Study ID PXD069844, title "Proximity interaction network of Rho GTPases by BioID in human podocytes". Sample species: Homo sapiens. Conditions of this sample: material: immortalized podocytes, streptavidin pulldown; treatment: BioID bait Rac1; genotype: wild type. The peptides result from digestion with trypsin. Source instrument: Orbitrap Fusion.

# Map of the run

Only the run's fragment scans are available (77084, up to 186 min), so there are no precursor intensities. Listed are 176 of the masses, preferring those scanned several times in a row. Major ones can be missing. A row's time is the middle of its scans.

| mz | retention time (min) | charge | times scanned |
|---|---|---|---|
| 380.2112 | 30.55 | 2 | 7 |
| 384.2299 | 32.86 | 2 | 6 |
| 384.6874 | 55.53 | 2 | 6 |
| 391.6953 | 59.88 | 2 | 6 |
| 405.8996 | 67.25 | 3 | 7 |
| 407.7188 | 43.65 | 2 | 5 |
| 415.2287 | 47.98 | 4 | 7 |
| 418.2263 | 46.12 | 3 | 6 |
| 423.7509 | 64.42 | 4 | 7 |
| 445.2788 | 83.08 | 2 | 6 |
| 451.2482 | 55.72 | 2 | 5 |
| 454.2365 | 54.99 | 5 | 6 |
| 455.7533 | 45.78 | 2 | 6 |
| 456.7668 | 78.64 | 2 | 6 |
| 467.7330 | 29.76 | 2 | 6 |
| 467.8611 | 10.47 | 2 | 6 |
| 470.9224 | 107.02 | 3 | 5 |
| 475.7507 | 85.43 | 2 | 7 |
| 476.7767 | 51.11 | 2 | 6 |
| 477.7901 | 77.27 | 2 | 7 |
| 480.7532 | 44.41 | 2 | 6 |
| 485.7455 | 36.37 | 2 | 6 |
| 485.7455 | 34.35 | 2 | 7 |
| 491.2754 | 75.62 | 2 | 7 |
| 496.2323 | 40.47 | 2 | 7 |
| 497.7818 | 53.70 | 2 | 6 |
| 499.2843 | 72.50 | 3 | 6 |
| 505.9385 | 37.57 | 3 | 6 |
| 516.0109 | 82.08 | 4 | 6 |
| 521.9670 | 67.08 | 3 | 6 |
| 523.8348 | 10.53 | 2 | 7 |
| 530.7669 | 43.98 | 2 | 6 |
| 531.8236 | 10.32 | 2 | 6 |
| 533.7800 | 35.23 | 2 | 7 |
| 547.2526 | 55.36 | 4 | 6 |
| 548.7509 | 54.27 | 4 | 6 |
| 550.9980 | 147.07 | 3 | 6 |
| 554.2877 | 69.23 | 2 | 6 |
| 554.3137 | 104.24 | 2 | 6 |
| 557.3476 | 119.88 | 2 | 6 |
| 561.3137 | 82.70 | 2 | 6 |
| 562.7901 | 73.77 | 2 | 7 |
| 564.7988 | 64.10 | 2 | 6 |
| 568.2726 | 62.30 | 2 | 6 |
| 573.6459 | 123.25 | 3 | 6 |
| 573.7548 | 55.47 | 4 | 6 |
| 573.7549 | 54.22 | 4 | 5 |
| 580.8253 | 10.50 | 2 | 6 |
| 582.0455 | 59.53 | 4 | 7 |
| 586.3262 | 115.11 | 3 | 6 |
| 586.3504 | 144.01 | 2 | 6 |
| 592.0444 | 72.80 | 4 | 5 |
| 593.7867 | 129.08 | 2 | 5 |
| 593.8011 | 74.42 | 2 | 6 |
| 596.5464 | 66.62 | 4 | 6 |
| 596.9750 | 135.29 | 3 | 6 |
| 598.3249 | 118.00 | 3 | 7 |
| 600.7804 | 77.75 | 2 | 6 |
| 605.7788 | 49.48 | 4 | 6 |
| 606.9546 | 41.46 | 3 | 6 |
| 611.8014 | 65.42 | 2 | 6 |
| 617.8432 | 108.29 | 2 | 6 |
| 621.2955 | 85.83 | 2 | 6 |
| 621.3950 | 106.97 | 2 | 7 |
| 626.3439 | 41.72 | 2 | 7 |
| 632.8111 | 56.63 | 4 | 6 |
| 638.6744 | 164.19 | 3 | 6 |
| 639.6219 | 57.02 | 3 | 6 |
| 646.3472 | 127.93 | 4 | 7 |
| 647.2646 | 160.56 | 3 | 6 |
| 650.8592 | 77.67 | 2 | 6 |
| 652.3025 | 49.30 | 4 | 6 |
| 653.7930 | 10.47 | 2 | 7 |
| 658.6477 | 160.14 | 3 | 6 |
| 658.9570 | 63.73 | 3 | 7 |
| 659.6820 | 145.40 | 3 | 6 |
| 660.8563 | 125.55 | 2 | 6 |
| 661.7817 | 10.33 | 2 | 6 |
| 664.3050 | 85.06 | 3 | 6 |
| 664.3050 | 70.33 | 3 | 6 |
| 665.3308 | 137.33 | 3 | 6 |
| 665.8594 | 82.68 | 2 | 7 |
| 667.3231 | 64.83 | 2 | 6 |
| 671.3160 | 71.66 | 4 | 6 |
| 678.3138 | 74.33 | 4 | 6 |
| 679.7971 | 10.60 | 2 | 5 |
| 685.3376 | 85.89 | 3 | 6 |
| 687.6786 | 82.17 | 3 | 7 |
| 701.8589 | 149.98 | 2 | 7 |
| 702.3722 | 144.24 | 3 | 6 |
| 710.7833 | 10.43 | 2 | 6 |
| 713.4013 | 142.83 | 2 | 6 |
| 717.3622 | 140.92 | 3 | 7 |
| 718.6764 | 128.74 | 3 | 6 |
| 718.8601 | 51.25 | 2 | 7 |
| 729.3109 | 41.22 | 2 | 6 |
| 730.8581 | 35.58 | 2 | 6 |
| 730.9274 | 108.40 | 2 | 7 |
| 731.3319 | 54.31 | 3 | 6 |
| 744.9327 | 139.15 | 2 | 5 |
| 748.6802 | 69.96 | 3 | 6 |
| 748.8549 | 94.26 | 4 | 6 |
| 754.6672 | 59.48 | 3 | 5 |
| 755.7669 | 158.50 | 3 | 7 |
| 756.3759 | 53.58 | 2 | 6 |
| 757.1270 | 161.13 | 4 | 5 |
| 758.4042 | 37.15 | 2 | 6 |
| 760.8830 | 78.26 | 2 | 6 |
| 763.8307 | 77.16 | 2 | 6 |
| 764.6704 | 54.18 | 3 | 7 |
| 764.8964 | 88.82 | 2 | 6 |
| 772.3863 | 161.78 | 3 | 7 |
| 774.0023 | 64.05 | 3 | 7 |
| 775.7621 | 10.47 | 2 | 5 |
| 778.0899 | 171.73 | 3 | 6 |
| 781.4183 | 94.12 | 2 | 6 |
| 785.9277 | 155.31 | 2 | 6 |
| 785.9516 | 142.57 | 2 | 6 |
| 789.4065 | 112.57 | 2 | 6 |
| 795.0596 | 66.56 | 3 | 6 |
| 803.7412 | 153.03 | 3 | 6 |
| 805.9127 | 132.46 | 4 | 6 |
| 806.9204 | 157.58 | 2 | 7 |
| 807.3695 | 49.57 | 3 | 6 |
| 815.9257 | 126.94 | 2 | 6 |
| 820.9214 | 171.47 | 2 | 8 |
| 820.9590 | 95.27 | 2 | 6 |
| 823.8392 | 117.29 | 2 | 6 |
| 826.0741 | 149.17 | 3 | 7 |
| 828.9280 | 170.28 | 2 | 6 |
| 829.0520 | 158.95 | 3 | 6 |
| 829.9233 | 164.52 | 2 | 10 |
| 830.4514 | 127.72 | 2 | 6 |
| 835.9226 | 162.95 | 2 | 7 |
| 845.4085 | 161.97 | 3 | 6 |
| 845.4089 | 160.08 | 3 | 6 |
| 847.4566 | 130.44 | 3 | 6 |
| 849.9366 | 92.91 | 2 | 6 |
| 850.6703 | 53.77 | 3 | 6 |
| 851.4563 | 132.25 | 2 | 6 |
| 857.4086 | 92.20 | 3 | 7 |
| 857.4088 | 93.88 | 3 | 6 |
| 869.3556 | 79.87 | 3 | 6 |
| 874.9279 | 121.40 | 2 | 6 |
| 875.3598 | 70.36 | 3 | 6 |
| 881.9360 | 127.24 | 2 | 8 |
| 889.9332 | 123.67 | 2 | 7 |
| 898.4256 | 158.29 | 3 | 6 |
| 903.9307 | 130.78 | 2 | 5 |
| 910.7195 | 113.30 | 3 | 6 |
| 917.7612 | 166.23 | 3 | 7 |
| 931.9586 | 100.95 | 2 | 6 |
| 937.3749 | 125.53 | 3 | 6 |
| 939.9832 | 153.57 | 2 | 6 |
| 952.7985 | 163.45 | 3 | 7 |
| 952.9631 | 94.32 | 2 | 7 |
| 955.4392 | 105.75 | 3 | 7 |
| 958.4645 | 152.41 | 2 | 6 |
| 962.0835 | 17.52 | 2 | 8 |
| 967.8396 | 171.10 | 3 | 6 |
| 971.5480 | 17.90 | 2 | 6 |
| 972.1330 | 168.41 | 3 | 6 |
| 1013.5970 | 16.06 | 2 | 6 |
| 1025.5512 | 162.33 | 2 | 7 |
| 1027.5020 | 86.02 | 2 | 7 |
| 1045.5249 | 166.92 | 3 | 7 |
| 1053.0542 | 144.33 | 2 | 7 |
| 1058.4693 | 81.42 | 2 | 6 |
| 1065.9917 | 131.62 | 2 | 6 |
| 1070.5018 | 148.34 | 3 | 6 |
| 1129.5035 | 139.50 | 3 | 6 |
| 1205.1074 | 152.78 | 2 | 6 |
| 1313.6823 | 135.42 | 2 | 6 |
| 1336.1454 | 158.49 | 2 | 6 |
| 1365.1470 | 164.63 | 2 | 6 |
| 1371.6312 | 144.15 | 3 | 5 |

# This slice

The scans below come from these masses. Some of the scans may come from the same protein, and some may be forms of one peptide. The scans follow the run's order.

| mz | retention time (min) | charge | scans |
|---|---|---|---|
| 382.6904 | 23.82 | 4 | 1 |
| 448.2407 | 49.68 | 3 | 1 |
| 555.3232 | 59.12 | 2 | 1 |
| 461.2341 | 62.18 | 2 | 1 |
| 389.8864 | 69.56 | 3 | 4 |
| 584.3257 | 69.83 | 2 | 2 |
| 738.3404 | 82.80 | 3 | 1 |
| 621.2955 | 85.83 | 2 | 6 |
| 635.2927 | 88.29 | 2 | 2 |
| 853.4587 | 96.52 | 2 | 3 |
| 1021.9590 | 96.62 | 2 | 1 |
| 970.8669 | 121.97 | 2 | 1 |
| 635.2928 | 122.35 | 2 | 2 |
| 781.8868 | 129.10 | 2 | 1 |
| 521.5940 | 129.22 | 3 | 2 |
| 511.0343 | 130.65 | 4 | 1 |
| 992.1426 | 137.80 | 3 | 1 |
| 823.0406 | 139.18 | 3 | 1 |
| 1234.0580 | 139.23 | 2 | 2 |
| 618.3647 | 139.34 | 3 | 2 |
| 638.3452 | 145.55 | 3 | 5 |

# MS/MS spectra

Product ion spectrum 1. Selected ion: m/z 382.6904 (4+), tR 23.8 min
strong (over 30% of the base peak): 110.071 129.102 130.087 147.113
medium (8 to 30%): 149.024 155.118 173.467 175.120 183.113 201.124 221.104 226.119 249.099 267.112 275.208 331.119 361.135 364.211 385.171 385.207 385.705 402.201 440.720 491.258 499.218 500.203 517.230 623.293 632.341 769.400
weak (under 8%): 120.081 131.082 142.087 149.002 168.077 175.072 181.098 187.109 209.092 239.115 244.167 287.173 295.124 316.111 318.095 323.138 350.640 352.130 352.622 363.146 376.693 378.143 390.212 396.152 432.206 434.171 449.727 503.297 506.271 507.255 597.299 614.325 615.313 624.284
Peptide call: KASDDLEHENNKK
ID confidence: almost certain
Peak annotations:
immonium H	110.07
y1-18	129.10
y1-17	130.09
y1	147.11
b2-17	183.11
y2	275.21
b3	287.17
internal SDD	318.10
y6-17^2+	376.69
internal EHE-18	378.14
b4-17	385.17
y6^2+	385.21
internal EHE	396.15
b4	402.20
y7-18^2+	440.72
y7^2+	449.73
b5-18	499.22
b5-17	500.20
y4	503.30
y8^2+	506.27
b5	517.23
y5-18	614.33
y5-17	615.31
y5	632.34
y6	769.40

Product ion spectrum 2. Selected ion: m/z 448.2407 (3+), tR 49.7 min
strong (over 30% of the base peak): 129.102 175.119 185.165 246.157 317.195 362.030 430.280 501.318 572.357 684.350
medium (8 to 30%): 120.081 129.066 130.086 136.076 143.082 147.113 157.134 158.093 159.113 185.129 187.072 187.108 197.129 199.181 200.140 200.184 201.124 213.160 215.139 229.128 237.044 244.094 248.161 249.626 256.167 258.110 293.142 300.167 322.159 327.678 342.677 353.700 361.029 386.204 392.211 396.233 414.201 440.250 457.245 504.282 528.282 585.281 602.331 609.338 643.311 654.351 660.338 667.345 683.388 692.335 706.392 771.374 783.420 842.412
Peptide call: AKADAADQAALAAR
ID confidence: almost certain
Peak annotations:
internal AA	143.08
internal AL-28	157.13
y1-17	158.09
y1	175.12
internal AL	185.13
internal AD	187.07
b2	200.14
b5^2+	229.13
internal DQ	244.09
y2	246.16
internal AAL	256.17
internal ADA	258.11
y3-17	300.17
y3	317.20
b7^2+	322.16
b4	386.20
y4	430.28
b5	457.25
y5	501.32
b6	528.28
y6	572.36
b7	643.31
y7-17	683.39
b8	771.37
b9	842.41

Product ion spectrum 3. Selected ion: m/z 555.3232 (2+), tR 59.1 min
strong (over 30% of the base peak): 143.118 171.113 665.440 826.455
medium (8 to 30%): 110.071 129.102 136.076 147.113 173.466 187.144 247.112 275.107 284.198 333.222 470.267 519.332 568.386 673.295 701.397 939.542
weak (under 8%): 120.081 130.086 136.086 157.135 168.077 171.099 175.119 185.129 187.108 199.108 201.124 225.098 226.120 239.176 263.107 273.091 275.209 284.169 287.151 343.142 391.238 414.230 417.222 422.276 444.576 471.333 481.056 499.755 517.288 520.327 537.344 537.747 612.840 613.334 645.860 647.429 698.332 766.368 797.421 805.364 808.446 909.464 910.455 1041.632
Peptide call: AVLC[+58.0055]PPPVKK
ID confidence: almost certain
Peak annotations:
y1-18	129.10
y1-17	130.09
a2	143.12
y1	147.11
b2	171.11
internal LC[+58.0055]-28	247.11
internal LC[+58.0055]	275.11
y2	275.21
b3	284.20
y6^2+	333.22
internal PPPV	391.24
internal PPVK	422.28
y8^2+	470.27
y4	471.33
internal PPPVK	519.33
y5	568.39
y6	665.44
y7	826.46
y8	939.54

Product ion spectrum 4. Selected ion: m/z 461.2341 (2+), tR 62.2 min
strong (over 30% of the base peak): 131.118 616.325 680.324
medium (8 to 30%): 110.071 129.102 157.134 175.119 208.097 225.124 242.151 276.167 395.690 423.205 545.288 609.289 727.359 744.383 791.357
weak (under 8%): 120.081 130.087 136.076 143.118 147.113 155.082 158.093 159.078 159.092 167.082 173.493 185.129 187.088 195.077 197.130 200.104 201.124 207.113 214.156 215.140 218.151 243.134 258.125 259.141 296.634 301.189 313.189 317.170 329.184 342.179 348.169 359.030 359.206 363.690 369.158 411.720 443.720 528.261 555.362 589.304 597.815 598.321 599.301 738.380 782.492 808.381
Peptide call: LQAWM[+15.9949]TR
ID confidence: almost certain
Peak annotations:
y1-17	158.09
immonium W	159.09
y1	175.12
a2	214.16
b2-17	225.12
b2	242.15
y2-17	259.14
y2	276.17
y4-17^2+	296.63
b3	313.19
y3-64	359.21
y6-18^2+	395.69
y3	423.21
y4-64	545.29
y4	609.29
y5-64	616.33
y5	680.32
y6-64	744.38
y6-17	791.36
y6	808.38

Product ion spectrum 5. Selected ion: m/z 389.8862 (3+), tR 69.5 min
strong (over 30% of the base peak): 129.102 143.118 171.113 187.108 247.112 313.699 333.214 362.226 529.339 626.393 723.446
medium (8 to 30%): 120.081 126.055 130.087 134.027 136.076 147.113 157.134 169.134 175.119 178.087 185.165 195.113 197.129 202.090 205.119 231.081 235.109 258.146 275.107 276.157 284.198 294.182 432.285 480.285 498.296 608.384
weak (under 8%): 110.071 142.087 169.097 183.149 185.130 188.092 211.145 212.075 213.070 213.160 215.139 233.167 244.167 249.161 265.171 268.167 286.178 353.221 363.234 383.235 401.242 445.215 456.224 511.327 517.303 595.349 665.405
Compared with scan 3, this peptide measures about 58.00 Da heavier. The peaks in common include that scan's b2, b3 and y1. Moved by the same mass, divided by the ion's charge: scan 3's y2 to 333.21, y4 to 529.34, y5 to 626.39, y6 to 723.45, y6^2+ to 362.23.
Peptide call: AVLC[+58.0055]PPPVK[+58.0055]K
ID confidence: more likely than not
Other candidates: AVLC[+58.0055]PPPVKK[+58.0055] (less likely)
Peak annotations (top candidate):
y1-18	129.10
y1-17	130.09
a2	143.12
y1	147.11
internal PV-28	169.13
b2	171.11
internal VL-28	185.17
internal PP	195.11
internal PV	197.13
internal VL	213.16
internal LC[+58.0055]-28	247.11
y4^2+	265.17
internal LC[+58.0055]	275.11
b3	284.20
internal VK[+58.0055]	286.18
internal PPV	294.18
y5^2+	313.70
y2	333.21
y6^2+	362.23
internal PVK[+58.0055]	383.24
y3	432.29
b4	445.22
internal PPVK[+58.0055]	480.29
y4-18	511.33
y4	529.34
y5	626.39
y6	723.45

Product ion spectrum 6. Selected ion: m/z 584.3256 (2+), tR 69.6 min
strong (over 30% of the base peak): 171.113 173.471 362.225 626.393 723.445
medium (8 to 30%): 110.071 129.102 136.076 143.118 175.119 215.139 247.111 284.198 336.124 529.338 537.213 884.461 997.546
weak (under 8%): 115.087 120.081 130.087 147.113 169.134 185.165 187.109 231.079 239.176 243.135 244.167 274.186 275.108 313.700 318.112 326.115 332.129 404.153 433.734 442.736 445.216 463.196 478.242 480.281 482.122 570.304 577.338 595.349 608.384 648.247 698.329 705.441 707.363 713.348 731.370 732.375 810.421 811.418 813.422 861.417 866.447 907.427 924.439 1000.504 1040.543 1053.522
Against scan 3, the neutral mass is about 58.00 Da heavier. Recurring here: that scan's b2, b3 and y1. Shifted by that mass, divided by the ion's charge: that scan's y4 to 529.34, y5 to 626.39, y6 to 723.45, y6^2+ to 362.23, y7 to 884.46.
Peptide call: AVLC[+58.0055]PPPVK[+58.0055]K
ID confidence: more likely than not
Peak annotations:
y1-18	129.10
y1-17	130.09
a2	143.12
y1	147.11
b2	171.11
internal LC[+58.0055]-28	247.11
internal LC[+58.0055]	275.11
b3	284.20
y5^2+	313.70
y6^2+	362.23
y7^2+	442.74
b4	445.22
y4	529.34
internal PPPVK[+58.0055]	577.34
y5	626.39
y6	723.45
y7	884.46
y8	997.55

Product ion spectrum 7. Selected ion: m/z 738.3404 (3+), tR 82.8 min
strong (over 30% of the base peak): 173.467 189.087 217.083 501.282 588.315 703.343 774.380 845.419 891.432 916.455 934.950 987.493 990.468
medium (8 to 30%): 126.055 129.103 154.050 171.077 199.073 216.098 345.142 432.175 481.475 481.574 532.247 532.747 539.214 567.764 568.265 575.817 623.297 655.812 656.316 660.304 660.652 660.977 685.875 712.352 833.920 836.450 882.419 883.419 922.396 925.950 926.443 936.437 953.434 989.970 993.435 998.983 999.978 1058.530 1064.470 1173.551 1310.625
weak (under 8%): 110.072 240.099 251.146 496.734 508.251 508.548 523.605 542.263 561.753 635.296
Peptide call: SEQSN[+0.9840]GSVLHDAAAAADSPAGTR
ID confidence: almost certain
Peak annotations:
immonium H	110.07
a2	189.09
b2-18	199.07
internal QS	216.10
b2	217.08
y5^2+	251.15
b3	345.14
b4	432.18
y5	501.28
y6	588.32
y14^2+	655.81
y14^2+ 13C	656.32
y7	703.34
y15^2+	712.35
y8	774.38
y18^2+	833.92
y9	845.42
y19-18^2+	882.42
y19^2+	891.43
y10	916.46
y20-18^2+	925.95
y20^2+	934.95
y11	987.49
y21-18^2+	989.97
y21-17^2+	990.47
y21^2+	998.98
y12	1058.53
y13	1173.55
y14	1310.63

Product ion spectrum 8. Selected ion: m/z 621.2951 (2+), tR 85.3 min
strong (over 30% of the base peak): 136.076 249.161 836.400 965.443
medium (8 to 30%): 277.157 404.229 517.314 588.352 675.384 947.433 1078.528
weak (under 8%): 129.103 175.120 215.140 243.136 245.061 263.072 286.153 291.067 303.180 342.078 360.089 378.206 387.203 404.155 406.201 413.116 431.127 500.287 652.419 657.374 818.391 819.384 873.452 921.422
Peptide call: YLEC[+58.0055]SALTQR
ID confidence: almost certain
Peak annotations:
immonium Y	136.08
y1	175.12
internal LT	215.14
internal LE	243.14
a2	249.16
internal EC[+58.0055]-28	263.07
b2	277.16
y2-17	286.15
internal EC[+58.0055]	291.07
y2	303.18
a3	378.21
y3-17	387.20
internal LEC[+58.0055]	404.16
y3	404.23
b3	406.20
y4-17	500.29
y4	517.31
y5	588.35
y6-18	657.37
y6	675.38
y7-18	818.39
y7	836.40
y8-18	947.43
y8	965.44
y9	1078.53

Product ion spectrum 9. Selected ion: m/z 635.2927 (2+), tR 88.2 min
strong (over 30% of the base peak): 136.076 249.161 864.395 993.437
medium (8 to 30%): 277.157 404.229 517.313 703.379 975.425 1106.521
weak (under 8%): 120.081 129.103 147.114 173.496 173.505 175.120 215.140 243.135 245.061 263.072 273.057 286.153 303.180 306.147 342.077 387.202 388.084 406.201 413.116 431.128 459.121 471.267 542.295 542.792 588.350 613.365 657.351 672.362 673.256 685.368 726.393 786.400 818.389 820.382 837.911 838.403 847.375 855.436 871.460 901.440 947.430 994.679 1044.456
Relative to scan 8, the neutral mass is about 28.00 Da heavier. Recurring here: scan 8's b2, b3, y1, y2, y3, y4 and y5. Shifted by that mass: scan 8's y6 to 703.38, y7 to 864.40, y8 to 993.44, y9 to 1106.52.
Peptide call: YLEC[+58.0055]S[+27.9949]ALTQR
ID confidence: highly likely
Peak annotations:
immonium Y	136.08
y1	175.12
internal LT	215.14
internal LE	243.14
a2	249.16
b2	277.16
y2-17	286.15
y2	303.18
y3-17	387.20
y3	404.23
b3	406.20
y4	517.31
y5	588.35
y6-18	685.37
y6	703.38
y7-17	847.38
y7	864.40
y8-18	975.43
y8	993.44
y9	1106.52

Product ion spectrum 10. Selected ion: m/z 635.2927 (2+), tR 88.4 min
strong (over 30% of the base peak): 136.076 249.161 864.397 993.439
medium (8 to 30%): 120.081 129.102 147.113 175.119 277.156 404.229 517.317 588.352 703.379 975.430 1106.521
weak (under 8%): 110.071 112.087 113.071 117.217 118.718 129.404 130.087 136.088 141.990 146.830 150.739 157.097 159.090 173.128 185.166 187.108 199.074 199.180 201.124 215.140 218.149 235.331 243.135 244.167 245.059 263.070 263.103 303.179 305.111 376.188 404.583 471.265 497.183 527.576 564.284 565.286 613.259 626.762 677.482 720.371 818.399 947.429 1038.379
Same precursor as scan 9 and at about the same time. Shared peaks include that scan's y2, y3, y4, y5, y6, y7, y8 and y9.
Peptide call: YLEC[+58.0055]S[+27.9949]ALTQR
ID confidence: highly likely
Peak annotations:
immonium R-17	112.09
immonium Y	136.08
y1	175.12
internal LT	215.14
internal LE	243.14
a2	249.16
b2	277.16
y2	303.18
y3	404.23
y4	517.32
y5	588.35
y6	703.38
y7	864.40
y8-18	975.43
y8	993.44
y9	1106.52

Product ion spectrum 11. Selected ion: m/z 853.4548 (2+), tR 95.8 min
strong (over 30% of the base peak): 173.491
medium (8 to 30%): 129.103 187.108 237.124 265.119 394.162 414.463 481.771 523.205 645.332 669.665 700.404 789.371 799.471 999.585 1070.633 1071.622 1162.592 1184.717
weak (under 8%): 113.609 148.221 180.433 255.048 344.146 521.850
Peptide call: TYEEIASLVAEQPKK
ID confidence: almost certain
Peak annotations:
y1-18	129.10
a2	237.12
b2	265.12
b3	394.16
b4	523.21
y6	700.40
y7	799.47
y9	999.59
y10	1070.63

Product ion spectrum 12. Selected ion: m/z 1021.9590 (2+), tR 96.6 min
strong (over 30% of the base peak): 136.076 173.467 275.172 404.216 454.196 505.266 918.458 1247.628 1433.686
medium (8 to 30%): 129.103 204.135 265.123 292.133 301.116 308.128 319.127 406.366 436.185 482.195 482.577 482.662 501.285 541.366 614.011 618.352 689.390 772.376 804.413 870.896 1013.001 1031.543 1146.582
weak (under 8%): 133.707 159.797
Peptide call: SSSGYQGETDLNDAITEAGK
ID confidence: almost certain
Peak annotations:
y1-18	129.10
immonium Y	136.08
y2	204.14
y3	275.17
internal YQ	292.13
b4-18	301.12
internal SGY	308.13
b4	319.13
y4	404.22
internal SGYQ	436.19
a5	454.20
b5	482.20
y5	505.27
y6	618.35
y7	689.39
y15-18^2+	772.38
y8	804.41
y9	918.46
y10	1031.54
y11	1146.58
y12	1247.63
y14	1433.69

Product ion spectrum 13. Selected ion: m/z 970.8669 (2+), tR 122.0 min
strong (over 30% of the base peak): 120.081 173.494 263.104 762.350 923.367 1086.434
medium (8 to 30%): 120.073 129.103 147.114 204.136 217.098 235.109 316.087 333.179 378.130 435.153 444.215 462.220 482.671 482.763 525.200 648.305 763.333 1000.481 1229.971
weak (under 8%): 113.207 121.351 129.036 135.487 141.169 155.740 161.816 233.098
Peptide call: FDFDDGGTYC[+58.0055]GGWEEGK
ID confidence: almost certain
Peak annotations:
immonium F	120.08
y1-18	129.10
y1	147.11
y2	204.14
a2	235.11
b2	263.10
y3	333.18
internal DFD	378.13
internal FDDG	435.15
y4-18	444.22
y4	462.22
b4	525.20
y5	648.31
y7	762.35
y8	923.37
y9	1086.43

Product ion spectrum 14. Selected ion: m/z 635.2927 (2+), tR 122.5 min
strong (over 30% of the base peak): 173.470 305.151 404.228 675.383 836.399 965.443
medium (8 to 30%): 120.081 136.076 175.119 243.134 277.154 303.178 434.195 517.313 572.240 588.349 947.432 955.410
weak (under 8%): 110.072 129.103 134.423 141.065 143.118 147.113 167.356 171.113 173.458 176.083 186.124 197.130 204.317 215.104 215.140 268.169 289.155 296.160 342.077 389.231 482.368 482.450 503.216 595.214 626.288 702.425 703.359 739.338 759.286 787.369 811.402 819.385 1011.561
Same precursor as scan 9, but 34 min later. A modification may sit on another residue here, which would move the fragments between the two sites. Shared peaks include that scan's y1, y2, y3, y4 and y5.
Peptide call: [+27.9949]-YLEC[+58.0055]SALTQR
ID confidence: highly likely
Peak annotations:
immonium Y	136.08
y1	175.12
internal LT-18	197.13
internal LT	215.14
internal LE	243.13
a2	277.15
y2	303.18
b2	305.15
y3	404.23
b3	434.20
y4	517.31
y5	588.35
b4	595.21
prec-18^2+	626.29
y6	675.38
y7	836.40
y8-18	947.43
y8	965.44

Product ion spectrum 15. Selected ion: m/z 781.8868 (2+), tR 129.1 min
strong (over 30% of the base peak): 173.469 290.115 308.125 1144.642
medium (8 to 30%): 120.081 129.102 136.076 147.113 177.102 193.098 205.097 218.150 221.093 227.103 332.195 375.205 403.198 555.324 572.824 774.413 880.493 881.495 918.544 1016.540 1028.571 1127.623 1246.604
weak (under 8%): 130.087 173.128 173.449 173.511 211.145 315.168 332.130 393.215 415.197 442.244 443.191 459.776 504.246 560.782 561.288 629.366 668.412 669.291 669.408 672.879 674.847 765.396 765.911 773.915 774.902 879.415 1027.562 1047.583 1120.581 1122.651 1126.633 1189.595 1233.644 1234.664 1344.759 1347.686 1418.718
Peptide call: GFLGC[+58.0055]FPDIIGTHK
ID confidence: highly likely
Peak annotations:
immonium F	120.08
y1-18	129.10
y1-17	130.09
y1	147.11
a2	177.10
b2	205.10
b4	375.21
y4	442.24
y5	555.32
y6	668.41
y8	880.49
y9	1027.56

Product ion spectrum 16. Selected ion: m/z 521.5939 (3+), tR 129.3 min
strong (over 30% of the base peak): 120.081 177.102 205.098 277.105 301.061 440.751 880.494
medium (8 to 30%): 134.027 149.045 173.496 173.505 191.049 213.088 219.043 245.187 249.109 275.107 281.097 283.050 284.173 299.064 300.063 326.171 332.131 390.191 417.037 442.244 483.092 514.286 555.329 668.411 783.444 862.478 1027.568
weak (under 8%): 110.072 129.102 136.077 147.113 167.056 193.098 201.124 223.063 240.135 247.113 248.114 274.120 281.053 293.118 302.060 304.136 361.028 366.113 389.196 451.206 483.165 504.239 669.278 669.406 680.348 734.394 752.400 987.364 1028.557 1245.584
Same neutral mass as scan 15, at another charge and at about the same time. Shared peaks include scan 15's b2, y1, y4, y5, y6, y8 and y9.
Peptide call: GFLGC[+58.0055]FPDIIGTHK
ID confidence: almost certain
Peak annotations:
immonium H	110.07
immonium F	120.08
y1-18	129.10
y1	147.11
a2	177.10
internal GC[+58.0055]-28	191.05
b2	205.10
internal PD	213.09
internal GC[+58.0055]	219.04
y2	284.17
internal PDI	326.17
internal LGC[+58.0055]	332.13
internal GC[+58.0055]F	366.11
y8^2+	440.75
y4	442.24
y9^2+	514.29
y5	555.33
y6	668.41
y7	783.44
y8-18	862.48
y8	880.49
y9	1027.57

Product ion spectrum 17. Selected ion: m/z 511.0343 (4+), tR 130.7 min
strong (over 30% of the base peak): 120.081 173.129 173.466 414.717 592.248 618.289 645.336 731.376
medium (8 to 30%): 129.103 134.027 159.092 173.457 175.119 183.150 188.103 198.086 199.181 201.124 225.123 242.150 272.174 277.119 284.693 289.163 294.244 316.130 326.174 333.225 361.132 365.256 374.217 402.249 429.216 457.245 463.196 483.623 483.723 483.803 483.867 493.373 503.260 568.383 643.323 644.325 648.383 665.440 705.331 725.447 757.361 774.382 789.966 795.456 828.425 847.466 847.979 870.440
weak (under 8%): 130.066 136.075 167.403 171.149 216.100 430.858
Compared with scan 3, this peptide measures about 931.48 Da heavier. Recurring here: scan 3's y5, y6 and y6^2+.
Peptide call: TVFDEAIRAVLC[+58.0055]PPPVKK
ID confidence: highly likely
Peak annotations:
immonium F	120.08
y1-18	129.10
a2	173.13
b2	201.12
y5^2+	284.69
y6^2+	333.23
y5	568.38
y6	665.44
y13^2+	725.45
y14^2+	789.97
y15^2+	847.47
Likely also present: NTIQWLENELNR (3+, m/z 510.59): y1 175.12, b2 216.10, y2 289.16, y3 402.25, b4 457.25, b5 643.32, y5 645.34, y6 774.38

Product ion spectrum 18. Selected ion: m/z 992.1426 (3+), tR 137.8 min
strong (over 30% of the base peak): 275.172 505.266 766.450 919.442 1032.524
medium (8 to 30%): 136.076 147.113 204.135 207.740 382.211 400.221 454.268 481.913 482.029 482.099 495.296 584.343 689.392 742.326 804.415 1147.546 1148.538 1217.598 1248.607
Compared with scan 12, this peptide measures about 931.50 Da heavier. Recurring here: scan 12's y2, y3, y5, y7 and y8.
Peptide call: ALQSLATVFSSSGYQGETDLN[+0.9840]DAITEAGK
ID confidence: highly likely
Peak annotations:
immonium Y	136.08
y1	147.11
y2	204.14
y3	275.17
b4-18	382.21
b4	400.22
b5-18	495.30
y5	505.27
b6	584.34
y7	689.39
b8-18	766.45
y8	804.42
y9	919.44
y10	1032.52
y11	1147.55
y12	1248.61

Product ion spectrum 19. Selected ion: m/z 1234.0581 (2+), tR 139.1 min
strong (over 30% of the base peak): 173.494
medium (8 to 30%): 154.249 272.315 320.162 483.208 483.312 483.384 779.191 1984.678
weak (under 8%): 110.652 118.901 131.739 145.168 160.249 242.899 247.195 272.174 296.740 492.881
Peptide call: TAFLAEDFNPEEINLDC[+58.0055]TNPR
ID confidence: about even
Peak annotations:
y2	272.17
b3	320.16

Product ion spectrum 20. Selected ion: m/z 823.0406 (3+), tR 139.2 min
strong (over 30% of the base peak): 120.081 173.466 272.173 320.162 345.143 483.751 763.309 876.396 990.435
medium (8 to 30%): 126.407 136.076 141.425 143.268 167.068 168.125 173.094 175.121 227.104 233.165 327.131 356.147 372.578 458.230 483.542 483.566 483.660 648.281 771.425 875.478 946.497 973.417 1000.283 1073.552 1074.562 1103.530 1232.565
Peptide call: TAFLAEDFNPEEINLDC[+58.0055]TNPR
ID confidence: almost certain
Peak annotations:
immonium F	120.08
b2	173.09
y1	175.12
internal PE	227.10
y2	272.17
b3	320.16
internal PEE	356.15
y5	648.28
y6	763.31
y7	876.40
y8-17	973.42
y8	990.44
y9	1103.53
y10	1232.57

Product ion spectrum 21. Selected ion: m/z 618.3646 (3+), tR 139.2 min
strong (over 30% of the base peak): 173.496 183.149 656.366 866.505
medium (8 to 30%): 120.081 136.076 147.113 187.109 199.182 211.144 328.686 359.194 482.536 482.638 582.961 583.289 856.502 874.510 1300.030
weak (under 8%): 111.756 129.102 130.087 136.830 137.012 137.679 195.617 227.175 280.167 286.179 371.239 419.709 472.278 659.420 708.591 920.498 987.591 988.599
Peptide call: LLVK[+58.0055]FGSAIPIPSLPDK
ID confidence: more likely than not
Peak annotations:
immonium F	120.08
y1-18	129.10
y1-17	130.09
y1	147.11
internal IP-28	183.15
a2	199.18
internal IP	211.14
b2	227.18
internal VK[+58.0055]	286.18
y6^2+	328.69
y3	359.19
y4	472.28
y6	656.37
b5	659.42
b8-18	856.50
y8	866.51
b8	874.51
b9	987.59
b9 13C	988.60

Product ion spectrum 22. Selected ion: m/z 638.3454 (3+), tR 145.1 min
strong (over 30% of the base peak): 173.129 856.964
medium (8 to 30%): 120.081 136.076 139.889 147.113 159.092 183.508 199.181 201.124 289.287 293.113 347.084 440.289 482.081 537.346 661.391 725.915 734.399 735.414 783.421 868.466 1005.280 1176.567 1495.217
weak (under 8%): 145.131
Compared with scan 17, this peptide measures about 128.09 Da lighter. Recurring here: scan 17's b2. Shifted by that mass, divided by the ion's charge: that scan's y5 to 440.29 (y4 here), y6 to 537.35 (y5 here), y13^2+ to 661.39 (y12^2+ here), y14^2+ to 725.92 (y13^2+ here), y15^2+ to 783.42 (y14^2+ here).
Peptide call: TVFDEAIRAVLC[+58.0055]PPPVK
ID confidence: highly likely
Peak annotations:
immonium F	120.08
y1	147.11
a2	173.13
b2	201.12
y4	440.29
y5	537.35
y12^2+	661.39
y13^2+	725.92
y14^2+	783.42
y15^2+	856.96

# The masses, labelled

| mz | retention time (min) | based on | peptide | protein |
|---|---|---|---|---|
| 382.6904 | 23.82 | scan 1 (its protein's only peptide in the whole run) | KASDDLEHENNKK | PLCB4 (rests on one peptide) |
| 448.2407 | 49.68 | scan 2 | AKADAADQAALAAR | JPH1 |
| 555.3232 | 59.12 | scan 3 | AVLC[+58.0055]PPPVKK | RAC1 (or a close relative) |
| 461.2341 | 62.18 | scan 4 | LQAWM[+15.9949]TR | SNX9 |
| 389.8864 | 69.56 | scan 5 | AVLC[+58.0055]PPPVK[+58.0055]K (uncertain) | RAC1 (or a close relative), if the peptide is right |
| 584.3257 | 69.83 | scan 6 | AVLC[+58.0055]PPPVK[+58.0055]K (uncertain) | RAC1 (or a close relative), if the peptide is right |
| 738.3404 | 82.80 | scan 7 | SEQSN[+0.9840]GSVLHDAAAAADSPAGTR | JPH1 |
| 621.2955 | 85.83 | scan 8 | YLEC[+58.0055]SALTQR | RAC1 (or a close relative) |
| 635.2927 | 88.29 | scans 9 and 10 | YLEC[+58.0055]S[+27.9949]ALTQR | RAC1 (or a close relative) |
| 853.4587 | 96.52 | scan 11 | TYEEIASLVAEQPKK | SNX9 |
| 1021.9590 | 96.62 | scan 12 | SSSGYQGETDLNDAITEAGK | SNX9 |
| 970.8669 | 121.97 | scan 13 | FDFDDGGTYC[+58.0055]GGWEEGK | JPH1 |
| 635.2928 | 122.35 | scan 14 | [+27.9949]-YLEC[+58.0055]SALTQR | RAC1 (or a close relative) |
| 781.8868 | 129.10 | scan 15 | GFLGC[+58.0055]FPDIIGTHK | SNX9 |
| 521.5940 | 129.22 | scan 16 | GFLGC[+58.0055]FPDIIGTHK | SNX9 |
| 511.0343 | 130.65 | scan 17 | TVFDEAIRAVLC[+58.0055]PPPVKK | RAC1 (or a close relative) |
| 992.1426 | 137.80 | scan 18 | ALQSLATVFSSSGYQGETDLN[+0.9840]DAITEAGK | SNX9 |
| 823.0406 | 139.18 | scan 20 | TAFLAEDFNPEEINLDC[+58.0055]TNPR | RABL3 |
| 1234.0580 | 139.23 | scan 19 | TAFLAEDFNPEEINLDC[+58.0055]TNPR (uncertain) | RABL3, if the peptide is right |
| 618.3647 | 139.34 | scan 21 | LLVK[+58.0055]FGSAIPIPSLPDK (uncertain) | SNX9, if the peptide is right |
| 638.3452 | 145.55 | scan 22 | TVFDEAIRAVLC[+58.0055]PPPVK | RAC1 (or a close relative) |

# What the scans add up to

- Scans 2, 7 and 13: 3 peptides of Junctophilin-1 (JPH1, Q9HDC5). These scans cover residues 6-22, 168-190 and 386-399 of its 661 residues.
- Scans 3, 8, 9, 10, 14, 17 and 22: 4 peptides of Ras-related C3 botulinum toxin substrate 1 (RAC1, P63000). These scans cover residues 154-163 and 167-184 of its 192 residues. Each could also come from a close relative. Scans 5 and 6 may belong here too.
- Scans 4, 11, 12, 15, 16 and 18: 5 peptides of Sorting nexin-9 (SNX9, Q9Y5X1). These scans cover residues 331-337, 441-484 and 498-511 of its 595 residues. Scan 21 may belong here too.